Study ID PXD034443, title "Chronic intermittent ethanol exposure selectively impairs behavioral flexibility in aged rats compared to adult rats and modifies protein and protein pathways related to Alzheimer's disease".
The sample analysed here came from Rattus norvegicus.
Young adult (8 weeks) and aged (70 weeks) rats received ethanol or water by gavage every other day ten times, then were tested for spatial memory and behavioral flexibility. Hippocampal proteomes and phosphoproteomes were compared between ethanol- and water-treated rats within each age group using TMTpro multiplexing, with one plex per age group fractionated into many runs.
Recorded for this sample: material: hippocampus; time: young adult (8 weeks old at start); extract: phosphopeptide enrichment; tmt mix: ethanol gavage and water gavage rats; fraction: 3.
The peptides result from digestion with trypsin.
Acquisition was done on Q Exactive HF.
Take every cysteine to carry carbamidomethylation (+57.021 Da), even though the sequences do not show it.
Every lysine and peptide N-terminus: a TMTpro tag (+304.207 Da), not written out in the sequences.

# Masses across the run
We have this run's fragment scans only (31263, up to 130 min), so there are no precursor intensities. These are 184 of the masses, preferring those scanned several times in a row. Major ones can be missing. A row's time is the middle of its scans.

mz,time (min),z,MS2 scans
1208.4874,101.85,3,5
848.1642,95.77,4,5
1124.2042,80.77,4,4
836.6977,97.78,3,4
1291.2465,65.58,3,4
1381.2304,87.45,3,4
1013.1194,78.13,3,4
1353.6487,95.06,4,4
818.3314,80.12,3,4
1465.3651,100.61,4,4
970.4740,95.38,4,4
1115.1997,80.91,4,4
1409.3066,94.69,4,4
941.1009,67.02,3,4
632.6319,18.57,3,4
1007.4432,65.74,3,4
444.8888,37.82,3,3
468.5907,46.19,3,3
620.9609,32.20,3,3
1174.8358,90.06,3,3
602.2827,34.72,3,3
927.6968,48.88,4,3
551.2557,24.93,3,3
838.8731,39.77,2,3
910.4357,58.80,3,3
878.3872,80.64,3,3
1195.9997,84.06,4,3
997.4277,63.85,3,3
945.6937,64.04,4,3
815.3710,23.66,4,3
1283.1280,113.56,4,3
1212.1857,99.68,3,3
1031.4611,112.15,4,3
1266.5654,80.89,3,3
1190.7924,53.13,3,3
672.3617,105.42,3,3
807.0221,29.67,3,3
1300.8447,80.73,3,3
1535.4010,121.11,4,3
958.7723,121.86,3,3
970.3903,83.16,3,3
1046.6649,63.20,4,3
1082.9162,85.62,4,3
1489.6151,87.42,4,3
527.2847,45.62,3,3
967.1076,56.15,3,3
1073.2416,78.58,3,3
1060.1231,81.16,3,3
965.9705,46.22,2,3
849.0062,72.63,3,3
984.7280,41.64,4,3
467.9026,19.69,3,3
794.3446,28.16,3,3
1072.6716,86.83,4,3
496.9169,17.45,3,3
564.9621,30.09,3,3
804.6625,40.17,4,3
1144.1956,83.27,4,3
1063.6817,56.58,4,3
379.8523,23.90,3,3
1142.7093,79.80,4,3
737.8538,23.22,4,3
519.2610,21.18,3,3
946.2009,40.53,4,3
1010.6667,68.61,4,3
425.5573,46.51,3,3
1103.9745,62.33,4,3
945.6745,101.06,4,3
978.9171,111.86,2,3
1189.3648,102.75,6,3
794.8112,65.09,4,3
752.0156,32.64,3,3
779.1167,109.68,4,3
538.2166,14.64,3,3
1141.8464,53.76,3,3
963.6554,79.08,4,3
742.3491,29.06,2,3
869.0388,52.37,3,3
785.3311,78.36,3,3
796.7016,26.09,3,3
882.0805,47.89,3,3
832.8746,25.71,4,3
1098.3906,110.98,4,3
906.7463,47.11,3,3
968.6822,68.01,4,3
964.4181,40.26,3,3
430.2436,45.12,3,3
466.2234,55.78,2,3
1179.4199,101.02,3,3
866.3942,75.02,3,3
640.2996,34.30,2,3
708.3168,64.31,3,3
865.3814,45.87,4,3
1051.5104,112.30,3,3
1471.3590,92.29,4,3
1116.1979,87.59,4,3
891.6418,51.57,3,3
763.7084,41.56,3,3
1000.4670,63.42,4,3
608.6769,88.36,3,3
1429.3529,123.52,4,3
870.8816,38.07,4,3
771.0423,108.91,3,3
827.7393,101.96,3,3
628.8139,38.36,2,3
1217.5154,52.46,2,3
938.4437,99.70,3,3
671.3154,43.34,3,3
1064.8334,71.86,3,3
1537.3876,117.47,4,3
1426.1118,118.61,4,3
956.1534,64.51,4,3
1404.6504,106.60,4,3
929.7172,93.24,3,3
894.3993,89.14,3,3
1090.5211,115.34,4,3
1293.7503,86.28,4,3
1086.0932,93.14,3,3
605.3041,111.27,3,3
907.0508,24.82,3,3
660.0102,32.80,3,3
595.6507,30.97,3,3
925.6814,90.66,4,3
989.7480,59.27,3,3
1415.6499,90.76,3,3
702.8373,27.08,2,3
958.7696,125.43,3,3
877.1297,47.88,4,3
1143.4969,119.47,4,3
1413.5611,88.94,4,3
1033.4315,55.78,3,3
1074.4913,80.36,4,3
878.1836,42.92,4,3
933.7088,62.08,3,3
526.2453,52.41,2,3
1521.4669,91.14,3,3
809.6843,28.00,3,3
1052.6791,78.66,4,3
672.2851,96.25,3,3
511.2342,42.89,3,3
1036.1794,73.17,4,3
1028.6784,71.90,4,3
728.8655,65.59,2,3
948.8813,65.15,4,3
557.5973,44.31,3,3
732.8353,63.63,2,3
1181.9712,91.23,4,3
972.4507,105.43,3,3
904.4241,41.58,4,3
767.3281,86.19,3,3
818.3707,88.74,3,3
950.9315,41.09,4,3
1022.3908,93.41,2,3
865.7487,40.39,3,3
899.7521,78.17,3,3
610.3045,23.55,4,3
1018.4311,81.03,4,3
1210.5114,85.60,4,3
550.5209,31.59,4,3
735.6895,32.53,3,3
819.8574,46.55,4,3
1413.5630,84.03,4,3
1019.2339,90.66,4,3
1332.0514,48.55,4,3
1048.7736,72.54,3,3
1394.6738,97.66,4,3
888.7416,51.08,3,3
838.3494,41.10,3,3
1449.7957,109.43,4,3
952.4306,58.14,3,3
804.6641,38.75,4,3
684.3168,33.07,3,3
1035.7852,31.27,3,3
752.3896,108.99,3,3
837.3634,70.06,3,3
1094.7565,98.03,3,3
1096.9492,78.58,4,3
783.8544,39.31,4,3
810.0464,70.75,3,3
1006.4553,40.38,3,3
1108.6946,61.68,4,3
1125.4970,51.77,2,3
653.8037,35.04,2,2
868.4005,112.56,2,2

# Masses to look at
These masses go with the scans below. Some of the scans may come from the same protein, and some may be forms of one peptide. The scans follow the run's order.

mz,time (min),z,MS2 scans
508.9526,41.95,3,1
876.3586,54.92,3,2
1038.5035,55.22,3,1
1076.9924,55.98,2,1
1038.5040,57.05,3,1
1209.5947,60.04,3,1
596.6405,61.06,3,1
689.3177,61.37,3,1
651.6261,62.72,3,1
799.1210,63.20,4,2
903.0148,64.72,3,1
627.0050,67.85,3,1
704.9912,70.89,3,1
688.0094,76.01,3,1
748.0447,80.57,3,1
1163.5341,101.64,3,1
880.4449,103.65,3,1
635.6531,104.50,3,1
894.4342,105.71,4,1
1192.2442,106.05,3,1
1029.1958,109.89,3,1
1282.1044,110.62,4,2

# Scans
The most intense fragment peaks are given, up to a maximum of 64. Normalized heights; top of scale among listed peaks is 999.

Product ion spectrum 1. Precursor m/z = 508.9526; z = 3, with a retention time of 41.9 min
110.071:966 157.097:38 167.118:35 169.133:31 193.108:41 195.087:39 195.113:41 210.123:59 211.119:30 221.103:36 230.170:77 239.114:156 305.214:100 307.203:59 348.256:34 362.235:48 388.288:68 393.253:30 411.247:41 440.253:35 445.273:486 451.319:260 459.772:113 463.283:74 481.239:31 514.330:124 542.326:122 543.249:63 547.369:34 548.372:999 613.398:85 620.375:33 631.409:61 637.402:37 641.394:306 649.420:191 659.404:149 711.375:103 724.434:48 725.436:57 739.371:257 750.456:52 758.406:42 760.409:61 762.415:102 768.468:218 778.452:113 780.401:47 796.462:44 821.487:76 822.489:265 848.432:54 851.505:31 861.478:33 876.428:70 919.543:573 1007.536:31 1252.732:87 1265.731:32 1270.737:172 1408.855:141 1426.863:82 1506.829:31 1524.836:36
Annotation: 451.319 y1+ +K; 548.372 y2+ +P; 649.420 y3+ +T; 362.235 b1+ +G; 543.249 b2+ +T[Phospho]; 739.371 b4+ +PV; 876.428 b5+ +H; 631.409 y3-H2O+; 768.468 y4-H2O+; 445.273 b2-H3PO4+; 542.326 b3-H3PO4+; 641.394 b4-H3PO4+; 778.452 b5-H3PO4+; 440.253 b6-H3PO4++; 711.375 a4+; 848.432 a5+; 1524.836 parent+; 211.119 int(HT-CO); 221.103 int(HT-H2O); 239.114 int(HT); 110.071 imm H; 305.214 cleaved tag
Best match: GT[Phospho]PVHTPK
Confidence: near certain

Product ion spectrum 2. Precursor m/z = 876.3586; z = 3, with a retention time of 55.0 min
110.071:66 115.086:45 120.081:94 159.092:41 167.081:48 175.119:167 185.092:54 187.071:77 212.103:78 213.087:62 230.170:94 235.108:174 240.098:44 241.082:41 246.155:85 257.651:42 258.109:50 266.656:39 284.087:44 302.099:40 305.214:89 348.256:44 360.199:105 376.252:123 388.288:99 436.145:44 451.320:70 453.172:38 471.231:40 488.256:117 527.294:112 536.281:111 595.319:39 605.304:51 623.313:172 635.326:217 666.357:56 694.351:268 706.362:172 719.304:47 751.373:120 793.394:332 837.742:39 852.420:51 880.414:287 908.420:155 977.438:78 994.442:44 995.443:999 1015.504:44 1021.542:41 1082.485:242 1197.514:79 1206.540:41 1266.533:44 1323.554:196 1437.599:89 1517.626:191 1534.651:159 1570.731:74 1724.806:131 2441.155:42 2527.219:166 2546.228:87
Annotation: 175.119 y1+ +R; 246.155 y2+ +A; 360.199 y3+ +N; 488.256 y4+ +Q; 635.326 y5+ +F; 706.362 y6+ +A; 793.394 y7+ +S; 908.420 y8+ +D; 376.252 b1+ +A; 536.281 b2+ +C; 623.313 b3+ +S; 694.351 b4+ +A; 751.373 b5+ +G; 880.414 b6+ +E; 995.443 b7+ +D; 1206.540 b9+ +PN; 471.231 y4-NH3+; 1266.533 y12-H3PO4+; 1323.554 y13-H3PO4+; 1437.599 y14-H3PO4+; 719.304 y14-H3PO4++; 605.304 b3-H2O+; 977.438 b7-H2O+; 1534.651 b13-H2O+; 348.256 a1+; 595.319 a3+; 666.357 a4+; 852.420 a6+; 185.092 int(DP-CO); 187.071 int(GE); 212.103 int(PN); 213.087 int(DP); 240.098 int(AGE-H2O); 258.109 int(AGE); 284.087 int(GED-H2O); 302.099 int(GED); 120.081 imm F; 305.214 cleaved tag
Best match: ACSAGEDPNGSDSS[Phospho]DSAFQNAR
Confidence: toss-up
Other candidates: ACSAGEDPNGS[Phospho]DSSDSAFQNAR (toss-up)
Positional isomers that this scan does not fully resolve.

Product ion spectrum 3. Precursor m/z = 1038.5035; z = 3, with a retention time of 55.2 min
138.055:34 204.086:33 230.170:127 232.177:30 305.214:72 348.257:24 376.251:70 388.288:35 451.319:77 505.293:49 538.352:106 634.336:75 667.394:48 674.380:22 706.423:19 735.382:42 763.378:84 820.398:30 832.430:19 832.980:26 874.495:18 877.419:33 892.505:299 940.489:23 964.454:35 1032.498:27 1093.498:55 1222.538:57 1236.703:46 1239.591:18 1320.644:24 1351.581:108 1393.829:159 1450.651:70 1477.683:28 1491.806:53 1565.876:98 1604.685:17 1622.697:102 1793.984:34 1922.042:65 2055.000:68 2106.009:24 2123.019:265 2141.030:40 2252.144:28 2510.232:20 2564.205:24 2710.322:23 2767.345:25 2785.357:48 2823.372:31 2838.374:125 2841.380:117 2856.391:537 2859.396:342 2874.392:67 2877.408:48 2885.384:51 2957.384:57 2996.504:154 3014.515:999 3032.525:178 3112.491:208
Annotation: 451.319 y1+ +K; 538.352 y2+ +S; 667.394 y3+ +E; 892.505 y5+ +PQ; 1491.806 y7+ +KS[Phospho]; 832.430 y9++ +GD; 376.251 b1+ +A; 505.293 b2+ +E; 634.336 b3+ +E; 763.378 b4+ +E; 820.398 b5+ +G; 877.419 b6+ +G; 964.454 b7+ +S; 1093.498 b8+ +E; 1222.538 b9+ +E; 1351.581 b10+ +E; 1450.651 b11+ +V; 1622.697 b13+ +GD; 2055.000 b14+ +K; 874.495 y5-H2O+; 1393.829 y7-H3PO4+; 1565.876 y9-H3PO4+; 832.980 y10-H3PO4++; 1793.984 y11-H3PO4+; 1320.644 y19-H3PO4++; 1604.685 b13-H2O+; 1239.591 b18-H3PO4++; 348.257 a1+; 735.382 a4+; 1032.498 parent-H2O+++; 305.214 cleaved tag
Best match: AEEEGGSEEEVGDKS[Phospho]PQESK
Confidence: near certain

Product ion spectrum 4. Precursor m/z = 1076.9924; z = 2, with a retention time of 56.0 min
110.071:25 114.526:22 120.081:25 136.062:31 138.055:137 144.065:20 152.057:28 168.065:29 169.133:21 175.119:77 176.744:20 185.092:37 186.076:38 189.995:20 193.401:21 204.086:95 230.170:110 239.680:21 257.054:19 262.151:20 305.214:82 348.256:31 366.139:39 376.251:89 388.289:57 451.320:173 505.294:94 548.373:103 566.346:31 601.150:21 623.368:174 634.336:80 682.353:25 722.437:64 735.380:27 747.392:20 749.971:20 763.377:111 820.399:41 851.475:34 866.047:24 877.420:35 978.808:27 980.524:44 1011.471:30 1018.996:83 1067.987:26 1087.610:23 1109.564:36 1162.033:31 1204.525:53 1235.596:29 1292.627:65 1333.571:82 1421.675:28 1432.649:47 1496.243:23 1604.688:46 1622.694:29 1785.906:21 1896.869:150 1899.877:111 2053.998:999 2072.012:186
Relative to scan 3, this peptide measures about 960.52 Da lighter. Shared peaks include scan 3's b1+, b2+, b3+, b4+, b5+, b6+ and y1+.
Annotation: 451.320 y1+ +K; 566.346 y2+ +D; 623.368 y3+ +G; 722.437 y4+ +V; 851.475 y5+ +E; 980.524 y6+ +E; 1109.564 y7+ +E; 376.251 b1+ +A; 505.294 b2+ +E; 634.336 b3+ +E; 763.377 b4+ +E; 820.399 b5+ +G; 877.420 b6+ +G; 1235.596 y9-H3PO4+; 1292.627 y10-H3PO4+; 1421.675 y11-H3PO4+; 1204.525 b9-H3PO4+; 1432.649 b11-H3PO4+; 1604.688 b13-H3PO4+; 348.256 a1+; 735.380 a4+; 1067.987 parent-H2O++; 305.214 cleaved tag
Best match: AEEEGGS[Phospho]EEEVGDK
Confidence: near certain

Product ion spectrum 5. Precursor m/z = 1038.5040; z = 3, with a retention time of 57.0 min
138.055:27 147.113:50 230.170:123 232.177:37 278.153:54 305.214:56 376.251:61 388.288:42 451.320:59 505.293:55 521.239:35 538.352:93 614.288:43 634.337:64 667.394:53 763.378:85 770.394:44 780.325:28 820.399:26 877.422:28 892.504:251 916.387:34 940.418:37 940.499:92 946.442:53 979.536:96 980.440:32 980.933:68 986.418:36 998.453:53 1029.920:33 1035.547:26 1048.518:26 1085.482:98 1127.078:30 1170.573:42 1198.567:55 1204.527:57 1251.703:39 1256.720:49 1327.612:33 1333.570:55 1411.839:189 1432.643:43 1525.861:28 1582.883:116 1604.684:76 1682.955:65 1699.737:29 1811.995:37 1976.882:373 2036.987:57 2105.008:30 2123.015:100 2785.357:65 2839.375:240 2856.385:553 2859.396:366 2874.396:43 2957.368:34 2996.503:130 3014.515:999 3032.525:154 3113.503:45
Same precursor as scan 3, but 2 min later. A modification may sit on another residue here, which would move the fragments between the two sites. The peaks in common include scan 3's b3+, b4+, b5+, b6+, y1+, y2+, y3+ and y5+.
Annotation: 451.320 y1+ +K; 538.352 y2+ +S; 667.394 y3+ +E; 892.504 y5+ +PQ; 979.536 y6+ +S; 1411.839 y7+ +K; 1682.955 y10+ +VGD; 1811.995 y11+ +E; 1035.547 y13++ +EE; 376.251 b1+ +A; 505.293 b2+ +E; 634.337 b3+ +E; 763.378 b4+ +E; 820.399 b5+ +G; 877.422 b6+ +G; 1127.078 y16-H3PO4++; 946.442 b7-H3PO4+; 1204.527 b9-H3PO4+; 1333.570 b10-H3PO4+; 1432.643 b11-H3PO4+; 1604.684 b13-H3PO4+; 2036.987 b14-H3PO4+; 3113.503 parent+; 305.214 cleaved tag
Best match: AEEEGGS[Phospho]EEEVGDKSPQESK
Confidence: near certain

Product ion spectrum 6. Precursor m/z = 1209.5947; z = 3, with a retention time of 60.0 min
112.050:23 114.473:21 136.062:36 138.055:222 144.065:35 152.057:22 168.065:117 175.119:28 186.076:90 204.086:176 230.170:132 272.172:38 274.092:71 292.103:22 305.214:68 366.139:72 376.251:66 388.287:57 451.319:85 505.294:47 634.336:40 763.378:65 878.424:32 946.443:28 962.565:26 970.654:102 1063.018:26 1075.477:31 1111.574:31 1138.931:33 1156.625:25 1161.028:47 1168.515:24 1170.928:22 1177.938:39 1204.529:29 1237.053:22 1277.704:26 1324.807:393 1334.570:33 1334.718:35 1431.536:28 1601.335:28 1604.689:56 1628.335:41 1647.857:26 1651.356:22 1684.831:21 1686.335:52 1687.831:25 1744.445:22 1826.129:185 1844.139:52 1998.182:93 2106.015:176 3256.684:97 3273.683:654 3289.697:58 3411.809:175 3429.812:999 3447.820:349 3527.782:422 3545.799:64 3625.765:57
Annotation: 451.319 y1+ +K; 970.654 y3+ +SK; 1324.807 y6+ +PQE; 962.565 y8++ +KS[Phospho]; 376.251 b1+ +A; 505.294 b2+ +E; 634.336 b3+ +E; 763.378 b4+ +E; 1431.536 b10+; 1826.129 y8-H3PO4+; 1998.182 y10-H3PO4+; 946.443 b7-H3PO4+; 1075.477 b8-H3PO4+; 1204.529 b9-H3PO4+; 1604.689 b13-H3PO4+; 3625.765 parent+; 305.214 cleaved tag
Best match: AEEEGGS[Phospho]EEEVGDKS[Phospho]PQESKK selected as M+1
Confidence: near certain

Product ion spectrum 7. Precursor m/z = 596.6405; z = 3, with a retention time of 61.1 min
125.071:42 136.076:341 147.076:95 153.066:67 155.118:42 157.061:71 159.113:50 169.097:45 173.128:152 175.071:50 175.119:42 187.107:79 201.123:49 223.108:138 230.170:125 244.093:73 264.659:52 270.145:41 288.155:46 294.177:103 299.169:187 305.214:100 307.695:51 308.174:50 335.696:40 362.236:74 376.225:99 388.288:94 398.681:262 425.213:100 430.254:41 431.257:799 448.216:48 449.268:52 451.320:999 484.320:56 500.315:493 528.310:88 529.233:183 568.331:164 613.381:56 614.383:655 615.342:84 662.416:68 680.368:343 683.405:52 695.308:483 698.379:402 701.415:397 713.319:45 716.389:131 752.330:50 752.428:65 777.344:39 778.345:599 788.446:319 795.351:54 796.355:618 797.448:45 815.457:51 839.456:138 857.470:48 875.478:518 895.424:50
Annotation: 451.320 y1+ +K; 614.383 y2+ +Y; 307.695 y2++; 701.415 y3+ +S; 788.446 y4+ +S; 875.478 y5+ +S; 362.236 b1+ +G; 529.233 b2+ +S[Phospho]; 713.319 b4+ +PS; 683.405 y3-H2O+; 857.470 y5-H2O+; 431.257 b2-H3PO4+; 528.310 b3-H3PO4+; 615.342 b4-H3PO4+; 695.308 b4-H2O+; 716.389 b5-H3PO4+; 796.355 b5-H2O+; 815.457 b6-H3PO4+; 895.424 b6-H2O+; 147.076 int(SS-CO); 157.061 int(SS-H2O); 159.113 int(VS-CO); 169.097 int(VS-H2O); 173.128 int(TV-CO); 175.071 int(SS); 187.107 int(VS); 201.123 int(TV); 270.145 int(STV-H2O); 288.155 int(STV); 136.076 imm Y; 305.214 cleaved tag
Best match: GS[Phospho]PSTVSSSYK
Confidence: near certain

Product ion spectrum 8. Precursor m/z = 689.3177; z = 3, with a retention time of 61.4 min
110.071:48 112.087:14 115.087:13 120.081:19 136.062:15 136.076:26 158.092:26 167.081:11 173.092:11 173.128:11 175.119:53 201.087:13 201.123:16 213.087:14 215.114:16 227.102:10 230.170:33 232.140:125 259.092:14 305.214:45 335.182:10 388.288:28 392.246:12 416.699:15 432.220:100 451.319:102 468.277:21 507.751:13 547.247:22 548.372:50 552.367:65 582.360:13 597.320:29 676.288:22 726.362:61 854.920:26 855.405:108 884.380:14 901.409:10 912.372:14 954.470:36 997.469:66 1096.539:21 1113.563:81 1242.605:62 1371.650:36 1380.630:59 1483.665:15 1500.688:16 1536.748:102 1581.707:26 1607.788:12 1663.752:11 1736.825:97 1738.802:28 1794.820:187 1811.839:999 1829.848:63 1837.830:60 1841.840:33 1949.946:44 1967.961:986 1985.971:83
Annotation: 175.119 y1+ +R; 232.140 y2+ +G; 432.220 y4+ +AE; 547.247 y5+ +D; 676.288 y6+ +E; 416.699 y7++ +R; 468.277 b1+ +Y; 597.320 b2+ +E; 726.362 b3+ +E; 855.405 b4+ +E; 954.470 b5+ +V; 158.092 y1-NH3+; 215.114 y2-NH3+; 901.409 y8-H3PO4+; 507.751 y9-H3PO4++; 1113.563 y10-H3PO4+; 1242.605 y11-H3PO4+; 1371.650 y12-H3PO4+; 1500.688 y13-H3PO4+; 1536.748 b10-H3PO4+; 1607.788 b11-H3PO4+; 1736.825 b12-H3PO4+; 112.087 imm R-NH3; 136.076 imm Y; 305.214 cleaved tag
Best match: YEEEVLS[Phospho]REDAEGR
Confidence: near certain

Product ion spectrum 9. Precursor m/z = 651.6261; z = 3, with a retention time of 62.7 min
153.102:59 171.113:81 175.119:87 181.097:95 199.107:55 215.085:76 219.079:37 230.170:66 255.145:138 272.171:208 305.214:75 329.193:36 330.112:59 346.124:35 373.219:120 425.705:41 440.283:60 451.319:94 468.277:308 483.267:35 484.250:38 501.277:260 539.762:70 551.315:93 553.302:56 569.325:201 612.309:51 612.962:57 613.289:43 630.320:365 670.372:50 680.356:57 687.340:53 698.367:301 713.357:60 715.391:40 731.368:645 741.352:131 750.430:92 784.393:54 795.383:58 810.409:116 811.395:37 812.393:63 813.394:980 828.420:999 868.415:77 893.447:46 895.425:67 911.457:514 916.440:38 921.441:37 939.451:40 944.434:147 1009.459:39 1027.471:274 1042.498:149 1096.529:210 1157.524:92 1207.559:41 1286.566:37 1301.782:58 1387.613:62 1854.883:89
Annotation: 175.119 y1+ +R; 272.171 y2+ +P; 373.219 y3+ +T; 501.277 y4+ +Q; 630.320 y5+ +E; 731.368 y6+ +T; 828.420 y7+ +P; 468.277 b1+ +Y; 569.325 b2+ +T; 698.367 b3+ +E; 813.394 b4+ +D; 944.434 b5+ +M; 255.145 y2-NH3+; 483.267 y4-H2O+; 484.250 y4-NH3+; 612.309 y5-H2O+; 613.289 y5-NH3+; 713.357 y6-H2O+; 810.409 y7-H2O+; 811.395 y7-NH3+; 911.457 y8-H3PO4+; 1042.498 y9-H3PO4+; 1157.524 y10-H3PO4+; 1286.566 y11-H3PO4+; 1387.613 y12-H3PO4+; 551.315 b2-H2O+; 680.356 b3-H2O+; 795.383 b4-H2O+; 1027.471 b6-H3PO4+; 440.283 a1+; 670.372 a3+; 916.440 a5+; 171.113 int(PT-CO); 181.097 int(PT-H2O); 199.107 int(PT); 346.124 int(TED); 305.214 cleaved tag
Best match: YTEDMT[Phospho]PTEQTPR
Confidence: near certain

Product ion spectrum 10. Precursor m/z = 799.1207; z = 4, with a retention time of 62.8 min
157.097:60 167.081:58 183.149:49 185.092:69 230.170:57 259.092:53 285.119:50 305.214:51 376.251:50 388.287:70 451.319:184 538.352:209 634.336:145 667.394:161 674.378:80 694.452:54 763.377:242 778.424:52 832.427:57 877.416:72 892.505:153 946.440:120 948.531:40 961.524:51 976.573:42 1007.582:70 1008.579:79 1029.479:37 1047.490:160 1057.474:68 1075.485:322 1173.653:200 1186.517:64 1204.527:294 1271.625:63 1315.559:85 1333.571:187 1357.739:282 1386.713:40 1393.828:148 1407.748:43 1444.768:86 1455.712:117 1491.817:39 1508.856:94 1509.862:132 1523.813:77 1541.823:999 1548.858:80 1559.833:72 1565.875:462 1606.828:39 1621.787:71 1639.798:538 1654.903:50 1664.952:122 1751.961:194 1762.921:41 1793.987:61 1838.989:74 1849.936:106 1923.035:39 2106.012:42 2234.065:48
Compared with scan 5, this peptide measures about 79.96 Da heavier. The peaks in common include scan 5's b1+, b3+, b4+, b6+, y1+, y2+, y3+ and y5+. Shifted by that mass: that scan's y7+ to 1491.817, y10+ to 1762.921.
Annotation: 451.319 y1+ +K; 538.352 y2+ +S; 667.394 y3+ +E; 892.505 y5+ +PQ; 1491.817 y7+ +KS[Phospho]; 1606.828 y8+ +D; 832.427 y9++ +G; 1762.921 y10+ +V; 376.251 b1+ +A; 634.336 b3+ +EE; 763.377 b4+ +E; 877.416 b6+ +GG; 778.424 y4-NH3+; 961.524 y6-H3PO4+; 1393.828 y7-H3PO4+; 1508.856 y8-H3PO4+; 1565.875 y9-H3PO4+; 1664.952 y10-H3PO4+; 1793.987 y11-H3PO4+; 1923.035 y12-H3PO4+; 946.440 b7-H3PO4+; 1075.485 b8-H3PO4+; 1204.527 b9-H3PO4+; 1333.571 b10-H3PO4+; 157.097 int(VG); 259.092 int(EE); 305.214 cleaved tag; 1509.862 y8-H3PO4+ iso1
Best match: AEEEGGS[Phospho]EEEVGDKS[Phospho]PQESK
Confidence: near certain

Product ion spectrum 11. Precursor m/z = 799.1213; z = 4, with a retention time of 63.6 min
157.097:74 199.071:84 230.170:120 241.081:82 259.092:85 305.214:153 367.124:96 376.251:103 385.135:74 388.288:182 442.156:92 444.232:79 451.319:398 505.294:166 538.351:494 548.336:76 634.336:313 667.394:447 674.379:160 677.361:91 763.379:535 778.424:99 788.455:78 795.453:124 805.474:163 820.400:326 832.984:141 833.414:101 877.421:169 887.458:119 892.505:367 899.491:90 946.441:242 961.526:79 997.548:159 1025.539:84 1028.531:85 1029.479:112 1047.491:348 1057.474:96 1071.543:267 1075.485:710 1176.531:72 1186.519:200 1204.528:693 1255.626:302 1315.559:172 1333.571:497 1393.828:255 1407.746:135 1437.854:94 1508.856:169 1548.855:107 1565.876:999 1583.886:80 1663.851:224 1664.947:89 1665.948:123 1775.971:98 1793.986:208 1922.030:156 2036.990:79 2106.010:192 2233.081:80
The same precursor as scan 10. Recurring here: that scan's b1+, b3+, b4+, b6+, y1+, y2+, y3+ and y5+.
Annotation: 451.319 y1+ +K; 538.351 y2+ +S; 667.394 y3+ +E; 795.453 y4+ +Q; 892.505 y5+ +P; 1663.851 y9+; 376.251 b1+ +A; 505.294 b2+ +E; 634.336 b3+ +E; 763.379 b4+ +E; 820.400 b5+ +G; 877.421 b6+ +G; 778.424 y4-NH3+; 961.526 y6-H3PO4+; 1393.828 y7-H3PO4+; 1508.856 y8-H3PO4+; 1565.876 y9-H3PO4+; 1664.947 y10-H3PO4+; 832.984 y10-H3PO4++; 1793.986 y11-H3PO4+; 946.441 b7-H3PO4+; 1075.485 b8-H3PO4+; 1204.528 b9-H3PO4+; 1333.571 b10-H3PO4+; 2036.990 b14-H3PO4+; 157.097 int(VG); 241.081 int(EE-H2O); 259.092 int(EE); 548.336 int(DK); 305.214 cleaved tag; 1665.948 y10-H3PO4+ iso1
Best match: AEEEGGS[Phospho]EEEVGDKS[Phospho]PQESK
Confidence: near certain

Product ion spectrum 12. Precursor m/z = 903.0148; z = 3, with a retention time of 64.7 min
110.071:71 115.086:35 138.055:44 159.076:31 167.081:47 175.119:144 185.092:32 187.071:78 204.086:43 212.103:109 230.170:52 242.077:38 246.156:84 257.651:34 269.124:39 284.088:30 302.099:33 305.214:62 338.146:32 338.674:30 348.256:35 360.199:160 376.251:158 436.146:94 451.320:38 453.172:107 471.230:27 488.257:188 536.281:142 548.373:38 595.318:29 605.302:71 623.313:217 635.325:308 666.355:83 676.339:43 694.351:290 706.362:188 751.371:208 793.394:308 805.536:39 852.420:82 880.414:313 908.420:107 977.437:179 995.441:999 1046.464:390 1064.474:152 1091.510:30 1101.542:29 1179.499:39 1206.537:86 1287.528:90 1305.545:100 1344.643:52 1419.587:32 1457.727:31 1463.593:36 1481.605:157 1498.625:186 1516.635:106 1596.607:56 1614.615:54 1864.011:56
Annotation: 175.119 y1+ +R; 246.156 y2+ +A; 360.199 y3+ +N; 488.257 y4+ +Q; 635.325 y5+ +F; 706.362 y6+ +A; 793.394 y7+ +S; 908.420 y8+ +D; 376.251 b1+ +A; 536.281 b2+ +C; 623.313 b3+ +S; 694.351 b4+ +A; 751.371 b5+ +G; 880.414 b6+ +E; 995.441 b7+ +D; 1206.537 b9+ +PN; 471.230 y4-NH3+; 1064.474 y10-H3PO4+; 1179.499 y11-H3PO4+; 605.302 b3-H2O+; 676.339 b4-H2O+; 977.437 b7-H2O+; 1614.615 b13-H2O+; 348.256 a1+; 595.318 a3+; 666.355 a4+; 852.420 a6+; 159.076 int(SA); 187.071 int(GE); 212.103 int(PN); 269.124 int(PNG); 284.088 int(GED-H2O); 302.099 int(GED); 305.214 cleaved tag
Best match: ACSAGEDPNGS[Phospho]DSS[Phospho]DSAFQNAR
Confidence: near certain

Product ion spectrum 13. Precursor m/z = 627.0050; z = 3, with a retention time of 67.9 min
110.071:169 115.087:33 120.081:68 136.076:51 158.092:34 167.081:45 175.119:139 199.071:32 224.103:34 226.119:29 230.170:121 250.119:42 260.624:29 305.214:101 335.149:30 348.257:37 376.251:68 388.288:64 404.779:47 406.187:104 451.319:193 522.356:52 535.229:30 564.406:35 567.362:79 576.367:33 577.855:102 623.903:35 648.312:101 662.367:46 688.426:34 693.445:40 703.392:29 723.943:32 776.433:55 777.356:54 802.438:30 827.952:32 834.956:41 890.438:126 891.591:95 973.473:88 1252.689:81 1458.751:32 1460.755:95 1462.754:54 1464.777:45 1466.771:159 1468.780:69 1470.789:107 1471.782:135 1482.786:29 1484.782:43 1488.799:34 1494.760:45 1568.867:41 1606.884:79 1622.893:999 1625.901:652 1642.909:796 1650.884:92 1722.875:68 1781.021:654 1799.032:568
Annotation: 175.119 y1+ +R; 335.149 y2+ +C; 406.187 y3+ +A; 535.229 y4+ +E; 648.312 y5+ +I; 777.356 y6+ +E; 890.438 y7+ +L; 376.251 b1+ +A; 404.779 b2++ +K; 158.092 y1-NH3+; 973.473 y8-H3PO4+; 703.392 y9-H3PO4++; 891.591 b3-H3PO4+; 567.362 b5-H3PO4++; 623.903 b6-H3PO4++; 688.426 b7-H3PO4++; 723.943 b8-H3PO4++; 348.257 a1+; 305.214 cleaved tag
Best match: AKT[Phospho]LEIEACR
Confidence: near certain

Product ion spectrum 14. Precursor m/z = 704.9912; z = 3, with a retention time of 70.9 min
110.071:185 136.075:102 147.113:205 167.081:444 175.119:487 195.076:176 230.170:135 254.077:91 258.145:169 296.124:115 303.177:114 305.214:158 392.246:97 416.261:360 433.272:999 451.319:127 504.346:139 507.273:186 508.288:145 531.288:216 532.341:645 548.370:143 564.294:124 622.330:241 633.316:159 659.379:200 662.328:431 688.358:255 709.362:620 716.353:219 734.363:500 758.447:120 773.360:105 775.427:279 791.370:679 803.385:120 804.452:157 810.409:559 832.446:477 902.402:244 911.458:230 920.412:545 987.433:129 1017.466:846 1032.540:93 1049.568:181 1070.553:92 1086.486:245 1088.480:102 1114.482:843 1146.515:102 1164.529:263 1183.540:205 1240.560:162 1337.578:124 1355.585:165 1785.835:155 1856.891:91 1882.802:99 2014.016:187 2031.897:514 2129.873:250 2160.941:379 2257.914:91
Annotation: 175.119 y1+ +R; 303.177 y2+ +Q; 416.261 y3+ +I; 531.288 y4+ +D; 662.328 y5+ +M; 791.370 y6+ +E; 920.412 y7+ +E; 1017.466 y8+ +P; 433.272 b1+ +Q; 532.341 b2+ +V; 775.427 b4+ +QN[Deamidated]; 832.446 b5+ +G; 773.360 y6-H2O+; 902.402 y7-H2O+; 1086.486 y9-H3PO4+; 1183.540 y10-H3PO4+; 1240.560 y11-H3PO4+; 1355.585 y12-H3PO4+; 504.346 a2+; 804.452 a5+; 305.214 cleaved tag
Best match: QVQN[Deamidated]GPS[Phospho]PEEMDIQR
Confidence: very likely

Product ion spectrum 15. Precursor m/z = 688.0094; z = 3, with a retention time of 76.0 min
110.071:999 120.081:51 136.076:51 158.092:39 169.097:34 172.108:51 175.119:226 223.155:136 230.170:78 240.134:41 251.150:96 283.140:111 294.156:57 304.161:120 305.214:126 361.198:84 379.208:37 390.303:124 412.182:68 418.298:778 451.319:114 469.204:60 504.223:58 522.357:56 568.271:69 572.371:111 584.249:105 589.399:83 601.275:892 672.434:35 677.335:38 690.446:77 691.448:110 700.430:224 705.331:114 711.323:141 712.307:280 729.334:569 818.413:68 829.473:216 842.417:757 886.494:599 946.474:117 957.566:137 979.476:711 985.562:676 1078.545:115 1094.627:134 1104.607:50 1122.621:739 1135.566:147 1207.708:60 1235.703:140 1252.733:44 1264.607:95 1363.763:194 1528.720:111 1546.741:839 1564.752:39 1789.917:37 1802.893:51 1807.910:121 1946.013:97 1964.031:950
Annotation: 175.119 y1+ +R; 304.161 y2+ +E; 418.298 b1+ +L; 572.371 b3+ +PG; 700.430 b4+ +Q; 829.473 b5+ +E; 886.494 b6+ +G; 985.562 b7+ +V; 1122.621 b8+ +H; 1235.703 b9+ +I; 1363.763 b10+ +Q; 158.092 y1-NH3+; 504.223 y4-H3PO4+; 601.275 y5-H3PO4+; 729.334 y6-H3PO4+; 842.417 y7-H3PO4+; 979.476 y8-H3PO4+; 1078.545 y9-H3PO4+; 1135.566 y10-H3PO4+; 1264.607 y11-H3PO4+; 1546.741 y14-H3PO4+; 1104.607 b8-H2O+; 1789.917 b14-H3PO4+; 390.303 a1+; 672.434 a4+; 957.566 a7+; 1094.627 a8+; 1207.708 a9+; 223.155 int(HI-CO); 251.150 int(HI); 283.140 int(PGQ); 294.156 int(GVH); 379.208 int(HIQ); 412.182 int(PGQE); 469.204 int(PGQEG); 568.271 int(PGQEGV); 110.071 imm H; 305.214 cleaved tag
Best match: LPGQEGVHIQPMS[Phospho]ER
Confidence: near certain

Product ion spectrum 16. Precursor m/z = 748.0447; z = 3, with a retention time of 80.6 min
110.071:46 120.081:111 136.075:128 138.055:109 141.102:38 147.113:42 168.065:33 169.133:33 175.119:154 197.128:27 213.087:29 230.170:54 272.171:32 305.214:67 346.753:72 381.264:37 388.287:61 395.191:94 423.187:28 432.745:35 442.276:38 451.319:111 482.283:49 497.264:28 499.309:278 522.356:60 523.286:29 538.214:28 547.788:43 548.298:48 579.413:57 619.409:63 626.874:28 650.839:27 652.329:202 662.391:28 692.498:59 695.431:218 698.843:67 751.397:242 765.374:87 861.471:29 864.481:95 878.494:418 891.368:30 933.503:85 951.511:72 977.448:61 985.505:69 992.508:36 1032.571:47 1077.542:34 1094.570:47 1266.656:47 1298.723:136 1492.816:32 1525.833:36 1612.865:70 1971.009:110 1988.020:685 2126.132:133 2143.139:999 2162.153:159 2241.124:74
Annotation: 175.119 y1+ +R; 499.309 y4+ +PAR; 695.431 y6+ +PV; 523.286 b2+ +SM; 652.329 b3+ +E; 751.397 b4+ +V; 864.481 b5+ +L; 951.511 b6+ +S; 1266.656 b9+ +VTD; 482.283 y4-NH3+; 878.494 y9-H3PO4+; 497.264 y10-H3PO4++; 1094.570 y11-H3PO4+; 547.788 y11-H3PO4++; 1492.816 y15-H3PO4+; 933.503 b6-H2O+; 1032.571 b7-H2O+; 305.214 cleaved tag
Best match: SMEVLSVTDGGS[Phospho]PVPARR
Confidence: near certain

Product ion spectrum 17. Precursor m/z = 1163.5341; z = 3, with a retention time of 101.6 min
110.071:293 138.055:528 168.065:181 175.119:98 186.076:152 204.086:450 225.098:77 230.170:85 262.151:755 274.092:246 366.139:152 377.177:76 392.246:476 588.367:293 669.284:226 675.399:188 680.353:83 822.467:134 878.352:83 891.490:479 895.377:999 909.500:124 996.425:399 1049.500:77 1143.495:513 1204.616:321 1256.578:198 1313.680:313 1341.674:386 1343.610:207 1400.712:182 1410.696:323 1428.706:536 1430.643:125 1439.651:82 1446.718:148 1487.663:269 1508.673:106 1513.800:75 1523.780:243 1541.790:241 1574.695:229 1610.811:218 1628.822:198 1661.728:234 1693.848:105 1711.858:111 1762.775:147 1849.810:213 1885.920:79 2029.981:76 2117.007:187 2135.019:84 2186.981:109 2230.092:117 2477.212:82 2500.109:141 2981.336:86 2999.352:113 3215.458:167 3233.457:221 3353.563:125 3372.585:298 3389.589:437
Annotation: 175.119 y1+ +R; 262.151 y2+ +S; 377.177 y3+ +D; 669.284 y5+ +YE; 895.377 y7+ +PE; 996.425 y8+ +T; 1143.495 y9+ +F; 1256.578 y10+ +I; 1343.610 y11+ +S; 1430.643 y12+ +S; 1487.663 y13+ +G; 1574.695 y14+ +S; 1661.728 y15+ +S; 1762.775 y16+ +T; 1849.810 y17+ +S; 2186.981 y20+ +HSL; 2500.109 y23+ +PTD; 392.246 b1+ +S; 588.367 b3+ +PV; 675.399 b4+ +S; 822.467 b5+ +F; 1439.651 b10+; 878.352 y7-NH3+; 2999.352 y28-H3PO4+; 891.490 b6-H3PO4+; 1204.616 b9-H3PO4+; 1341.674 b10-H3PO4+; 1428.706 b11-H3PO4+; 1508.673 b11-H2O+; 1541.790 b12-H3PO4+; 1628.822 b13-H3PO4+; 2135.019 b19-H3PO4+; 225.098 int(HS); 110.071 imm H
Best match: SPVSFS[Phospho]PTDHSLSTSSGSSIFTPEYEDSR
Confidence: likely
Other candidates: SPVSFSPT[Phospho]DHSLSTSSGSSIFTPEYEDSR (long shot)
Positional isomers that this scan does not fully resolve.

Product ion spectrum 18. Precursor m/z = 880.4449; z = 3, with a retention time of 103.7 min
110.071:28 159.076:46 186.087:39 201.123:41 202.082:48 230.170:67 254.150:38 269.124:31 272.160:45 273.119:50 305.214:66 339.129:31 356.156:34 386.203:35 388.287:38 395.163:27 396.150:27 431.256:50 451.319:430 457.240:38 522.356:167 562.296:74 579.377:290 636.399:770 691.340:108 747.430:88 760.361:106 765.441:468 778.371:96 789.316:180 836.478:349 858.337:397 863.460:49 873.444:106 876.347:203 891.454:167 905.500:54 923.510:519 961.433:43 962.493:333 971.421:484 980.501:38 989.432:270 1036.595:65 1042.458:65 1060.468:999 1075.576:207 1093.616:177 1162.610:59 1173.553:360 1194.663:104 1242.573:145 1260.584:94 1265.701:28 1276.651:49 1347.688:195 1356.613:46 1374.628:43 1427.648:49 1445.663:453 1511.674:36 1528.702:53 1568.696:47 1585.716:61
Annotation: 451.319 y1+ +K; 522.356 y2+ +A; 579.377 y3+ +G; 636.399 y4+ +G; 765.441 y5+ +E; 836.478 y6+ +A; 923.510 y7+ +S; 1036.595 y8+ +L; 1093.616 y9+ +G; 1194.663 y10+ +T; 1265.701 y11+ +A; 789.316 b4+; 876.347 b5+ +S; 989.432 b6+ +L; 1060.468 b7+ +A; 1173.553 b8+ +L; 1260.584 b9+ +S; 1374.628 b10+ +N; 1445.663 b11+ +A; 747.430 y5-H2O+; 905.500 y7-H2O+; 431.256 b2-H3PO4+; 562.296 b3-H3PO4+; 691.340 b4-H3PO4+; 778.371 b5-H3PO4+; 858.337 b5-H2O+; 891.454 b6-H3PO4+; 971.421 b6-H2O+; 962.493 b7-H3PO4+; 1042.458 b7-H2O+; 1075.576 b8-H3PO4+; 1162.610 b9-H3PO4+; 1242.573 b9-H2O+; 1276.651 b10-H3PO4+; 1356.613 b10-H2O+; 1347.688 b11-H3PO4+; 1427.648 b11-H2O+; 1528.702 b12-H2O+; 1585.716 b13-H2O+; 961.433 a6+; 159.076 int(TG); 186.087 int(NA); 201.123 int(SL); 202.082 int(SN); 254.150 int(SLA-H2O); 272.160 int(SLA); 273.119 int(SNA); 386.203 int(ALSN); 305.214 cleaved tag
Best match: GS[Phospho]MESLALSNATGLSAEGGAK
Confidence: near certain

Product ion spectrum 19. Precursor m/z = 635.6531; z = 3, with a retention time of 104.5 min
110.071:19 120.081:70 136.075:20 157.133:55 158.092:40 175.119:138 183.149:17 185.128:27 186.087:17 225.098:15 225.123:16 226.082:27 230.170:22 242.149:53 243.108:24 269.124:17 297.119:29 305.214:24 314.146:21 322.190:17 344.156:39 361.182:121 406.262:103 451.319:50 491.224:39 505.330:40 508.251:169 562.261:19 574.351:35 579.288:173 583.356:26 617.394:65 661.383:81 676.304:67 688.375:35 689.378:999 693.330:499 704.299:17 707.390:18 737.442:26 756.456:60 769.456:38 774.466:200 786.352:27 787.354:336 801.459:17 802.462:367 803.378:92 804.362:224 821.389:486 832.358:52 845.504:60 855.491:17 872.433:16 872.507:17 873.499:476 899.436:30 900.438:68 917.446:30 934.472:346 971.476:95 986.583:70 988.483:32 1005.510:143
Annotation: 175.119 y1+ +R; 361.182 y3+ +GE; 508.251 y4+ +F; 579.288 y5+ +A; 693.330 y6+ +N; 821.389 y7+ +Q; 934.472 y8+ +L; 1005.510 y9+ +A; 406.262 b1+ +T; 505.330 b2+ +V; 787.354 b4+ +S[Phospho]D; 900.438 b5+ +L; 971.476 b6+ +A; 158.092 y1-NH3+; 344.156 y3-NH3+; 491.224 y4-NH3+; 562.261 y5-NH3+; 676.304 y6-NH3+; 803.378 y7-H2O+; 804.362 y7-NH3+; 917.446 y8-NH3+; 988.483 y9-NH3+; 574.351 b3-H3PO4+; 689.378 b4-H3PO4+; 802.462 b5-H3PO4+; 873.499 b6-H3PO4+; 986.583 b7-H3PO4+; 157.133 int(LA-CO); 185.128 int(LA); 186.087 int(NA); 242.149 int(LQ); 243.108 int(QN); 314.146 int(QNA); 120.081 imm F; 305.214 cleaved tag
Best match: TVS[Phospho]DLALQNAFGER
Confidence: near certain

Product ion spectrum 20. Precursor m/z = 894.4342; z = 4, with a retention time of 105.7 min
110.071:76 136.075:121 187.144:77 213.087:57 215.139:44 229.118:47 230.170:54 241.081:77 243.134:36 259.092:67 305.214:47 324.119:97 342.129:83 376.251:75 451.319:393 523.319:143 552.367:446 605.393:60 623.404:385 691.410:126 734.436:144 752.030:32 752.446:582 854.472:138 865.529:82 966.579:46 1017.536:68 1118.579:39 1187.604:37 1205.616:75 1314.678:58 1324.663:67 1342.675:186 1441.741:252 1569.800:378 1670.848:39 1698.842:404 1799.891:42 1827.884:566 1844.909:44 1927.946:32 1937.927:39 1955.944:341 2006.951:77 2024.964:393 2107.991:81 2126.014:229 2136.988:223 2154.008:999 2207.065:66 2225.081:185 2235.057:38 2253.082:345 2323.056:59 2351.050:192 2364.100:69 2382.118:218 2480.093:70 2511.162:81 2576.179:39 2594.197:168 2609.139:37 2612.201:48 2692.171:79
Annotation: 451.319 y1+ +K; 552.367 y2+ +T; 623.404 y3+ +A; 752.446 y4+ +E; 865.529 y5+ +I; 966.579 y6+ +T; 376.251 b1+ +A; 523.319 b2+ +F; 691.410 b4+ +PA; 854.472 b5+ +Y; 1017.536 b6+ +Y; 1118.579 b7+ +T; 1205.616 b8+ +S; 1342.675 b9+ +H; 1441.741 b10+ +V; 1569.800 b11+ +Q; 1698.842 b12+ +E; 1827.884 b13+ +E; 1955.944 b14+ +Q; 2351.050 b17+ +S[Phospho]EV; 2480.093 b18+ +E; 2609.139 b19+ +E; 605.393 y3-H2O+; 734.436 y4-H2O+; 1187.604 b8-H2O+; 1324.663 b9-H2O+; 1937.927 b14-H2O+; 2024.964 b15-H3PO4+; 2154.008 b16-H3PO4+; 2253.082 b17-H3PO4+; 2382.118 b18-H3PO4+; 2511.162 b19-H3PO4+; 2612.201 b20-H3PO4+; 2692.171 b20-H2O+; 1314.678 a9+; 1670.848 a12+; 1799.891 a13+; 1927.946 a14+; 2323.056 a17+; 187.144 int(TI-CO); 215.139 int(TI); 229.118 int(EV); 241.081 int(EE-H2O); 243.134 int(IE); 259.092 int(EE); 110.071 imm H; 136.075 imm Y; 305.214 cleaved tag
Best match: AFPAYYTSHVQEEQS[Phospho]EVEETIEATK
Confidence: near certain

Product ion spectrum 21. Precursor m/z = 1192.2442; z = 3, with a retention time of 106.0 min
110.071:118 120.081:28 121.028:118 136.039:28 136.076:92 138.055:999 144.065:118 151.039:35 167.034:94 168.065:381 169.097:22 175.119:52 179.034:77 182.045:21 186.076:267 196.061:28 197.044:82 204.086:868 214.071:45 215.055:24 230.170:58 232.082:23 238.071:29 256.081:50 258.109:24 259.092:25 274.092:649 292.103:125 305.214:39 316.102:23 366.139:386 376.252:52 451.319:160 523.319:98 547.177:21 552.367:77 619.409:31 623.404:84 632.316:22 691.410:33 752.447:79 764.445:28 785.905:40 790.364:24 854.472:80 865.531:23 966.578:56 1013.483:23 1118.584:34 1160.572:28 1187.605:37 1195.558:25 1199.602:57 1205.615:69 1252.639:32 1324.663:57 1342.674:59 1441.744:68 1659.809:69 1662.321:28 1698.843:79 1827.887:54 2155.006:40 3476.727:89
Same neutral mass as scan 20, in a different charge state and at about the same time. Shared peaks include scan 20's b12+, b13+, y1+, y2+, y3+, y4+, y5+ and y6+.
Annotation: 451.319 y1+ +K; 552.367 y2+ +T; 623.404 y3+ +A; 752.447 y4+ +E; 865.531 y5+ +I; 966.578 y6+ +T; 376.252 b1+ +A; 523.319 b2+ +F; 691.410 b4+ +PA; 854.472 b5+ +Y; 1118.584 b7+ +YT; 1205.615 b8+ +S; 1342.674 b9+ +H; 1441.744 b10+ +V; 1698.843 b12+ +QE; 1827.887 b13+ +E; 1187.605 b8-H2O+; 1324.663 b9-H2O+; 110.071 imm H; 120.081 imm F; 136.076 imm Y; 305.214 cleaved tag
Best match: AFPAYYTSHVQEEQS[Phospho]EVEETIEATK
Confidence: very likely

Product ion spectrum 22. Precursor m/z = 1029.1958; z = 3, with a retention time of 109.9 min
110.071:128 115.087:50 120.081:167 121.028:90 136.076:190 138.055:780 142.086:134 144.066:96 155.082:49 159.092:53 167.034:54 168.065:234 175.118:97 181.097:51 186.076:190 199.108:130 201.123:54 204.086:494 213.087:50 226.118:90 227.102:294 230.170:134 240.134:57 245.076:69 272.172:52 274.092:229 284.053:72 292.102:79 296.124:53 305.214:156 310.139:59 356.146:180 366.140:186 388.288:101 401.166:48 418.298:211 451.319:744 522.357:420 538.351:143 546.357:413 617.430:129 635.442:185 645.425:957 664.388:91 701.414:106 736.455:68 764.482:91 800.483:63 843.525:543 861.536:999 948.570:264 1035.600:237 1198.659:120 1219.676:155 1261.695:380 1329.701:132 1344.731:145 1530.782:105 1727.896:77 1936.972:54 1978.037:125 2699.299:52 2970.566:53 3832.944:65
Annotation: 451.319 y1+ +K; 522.357 y2+ +A; 635.442 y3+ +L; 764.482 y4+ +E; 861.536 y5+ +P; 948.570 y6+ +S; 1035.600 y7+ +S; 1261.695 y9+ +PE; 418.298 b1+ +L; 546.357 b2+ +Q; 645.425 b3+ +V; 843.525 b5+ +PT; 1198.659 b8+ +PEE; 1329.701 b9+ +M; 1530.782 b11+ +SN; 1344.731 y10-H3PO4+; 617.430 a3+; 181.097 int(PT-H2O); 199.108 int(PT); 227.102 int(PE); 356.146 int(PEE); 401.166 int(PESS); 305.214 cleaved tag
Best match: LQVPTPEEMSNLT[Phospho]PESSPELAK
Confidence: near certain

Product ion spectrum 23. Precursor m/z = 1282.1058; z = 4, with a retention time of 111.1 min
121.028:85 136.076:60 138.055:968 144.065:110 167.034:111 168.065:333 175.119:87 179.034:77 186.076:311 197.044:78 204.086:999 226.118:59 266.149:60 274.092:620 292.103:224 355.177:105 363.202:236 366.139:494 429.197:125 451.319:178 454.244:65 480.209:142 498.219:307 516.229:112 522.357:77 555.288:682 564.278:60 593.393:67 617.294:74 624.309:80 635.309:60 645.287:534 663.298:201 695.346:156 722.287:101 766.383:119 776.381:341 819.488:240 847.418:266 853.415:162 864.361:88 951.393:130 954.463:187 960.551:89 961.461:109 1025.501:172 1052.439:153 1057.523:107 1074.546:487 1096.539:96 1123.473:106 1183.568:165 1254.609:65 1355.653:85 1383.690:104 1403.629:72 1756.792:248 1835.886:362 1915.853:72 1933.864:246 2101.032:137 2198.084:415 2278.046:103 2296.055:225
Annotation: 175.119 y1+ +R; 355.177 y5++; 1355.653 y10+; 776.381 y12++ +PV; 2278.046 y19-NH3+; 136.076 imm Y
Best match: AACHGRCIPDYWYETSFWLLWAN[Deamidated]SAVNPVLYPLCHYSFR
Confidence: long shot
Other candidates: AACHGRCIPDYWYETSFWLLWANSAVNPVLYPLCHYSFR selected as M+1 (long shot); AACHGRCIPDYWYETSFWLLWANSAVN[Deamidated]PVLYPLCHYSFR (long shot)
The 1 Da shift has two readings: isotope or deamidation.

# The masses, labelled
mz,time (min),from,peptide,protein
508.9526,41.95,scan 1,GT[Phospho]PVHTPK,Brsk2
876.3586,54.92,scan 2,ACSAGEDPNGSDSS[Phospho]DSAFQNAR (site uncertain),Prickle2
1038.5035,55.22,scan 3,AEEEGGSEEEVGDKS[Phospho]PQESK,Nefm
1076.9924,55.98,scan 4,AEEEGGS[Phospho]EEEVGDK,Nefm
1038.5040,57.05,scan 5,AEEEGGS[Phospho]EEEVGDKSPQESK,Nefm
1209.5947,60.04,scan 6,AEEEGGS[Phospho]EEEVGDKS[Phospho]PQESKK selected as M+1,Nefm
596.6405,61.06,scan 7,GS[Phospho]PSTVSSSYK,Nefm
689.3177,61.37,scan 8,YEEEVLS[Phospho]REDAEGR,Nefl
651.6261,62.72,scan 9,YTEDMT[Phospho]PTEQTPR,Prickle2
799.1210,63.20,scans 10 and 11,AEEEGGS[Phospho]EEEVGDKS[Phospho]PQESK,Nefm
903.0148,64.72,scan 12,ACSAGEDPNGS[Phospho]DSS[Phospho]DSAFQNAR,Prickle2
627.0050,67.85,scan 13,AKT[Phospho]LEIEACR,Nefl
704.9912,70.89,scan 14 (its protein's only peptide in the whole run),QVQN[Deamidated]GPS[Phospho]PEEMDIQR,Evl (rests on one peptide)
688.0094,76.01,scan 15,LPGQEGVHIQPMS[Phospho]ER,Prickle2
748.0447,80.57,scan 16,SMEVLSVTDGGS[Phospho]PVPARR,Brsk2
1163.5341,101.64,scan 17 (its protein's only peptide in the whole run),SPVSFS[Phospho]PTDHSLSTSSGSSIFTPEYEDSR (site uncertain),Map3k2 (rests on one peptide)
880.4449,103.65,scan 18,GS[Phospho]MESLALSNATGLSAEGGAK,Prickle2
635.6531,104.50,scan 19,TVS[Phospho]DLALQNAFGER,Prickle2
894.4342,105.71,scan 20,AFPAYYTSHVQEEQS[Phospho]EVEETIEATK,Nefl
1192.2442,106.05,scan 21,AFPAYYTSHVQEEQS[Phospho]EVEETIEATK,Nefl
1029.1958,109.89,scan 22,LQVPTPEEMSNLT[Phospho]PESSPELAK,a variant or close relative of Brsk2
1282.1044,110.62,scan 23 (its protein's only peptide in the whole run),AACHGRCIPDYWYETSFWLLWAN[Deamidated]SAVNPVLYPLCHYSFR (only a guess),"Hrh3, if the peptide is right (rests on one peptide)"

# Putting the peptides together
- Scans 1, 16 and 22: 3 peptides of Serine/threonine-protein kinase BRSK2 (Brsk2, D3ZML2) or of its close relatives.
- Scans 2, 9, 12, 15, 18 and 19: 5 peptides of Prickle planar cell polarity protein 2 (Prickle2, A0ABK0LLG8). These scans cover residues 309-330, 532-565, 657-671 and 754-767 of its 847 residues.
- Scans 3, 4, 5, 6, 7, 10 and 11: 4 peptides of Neurofilament medium polypeptide (Nefm, P12839). These scans cover residues 44-54 and 707-727 of its 846 residues.
- Scans 8, 13, 20 and 21: 3 peptides of Neurofilament light polypeptide (Nefl, P19527). These scans cover residues 178-191, 315-324 and 439-463 of its 542 residues.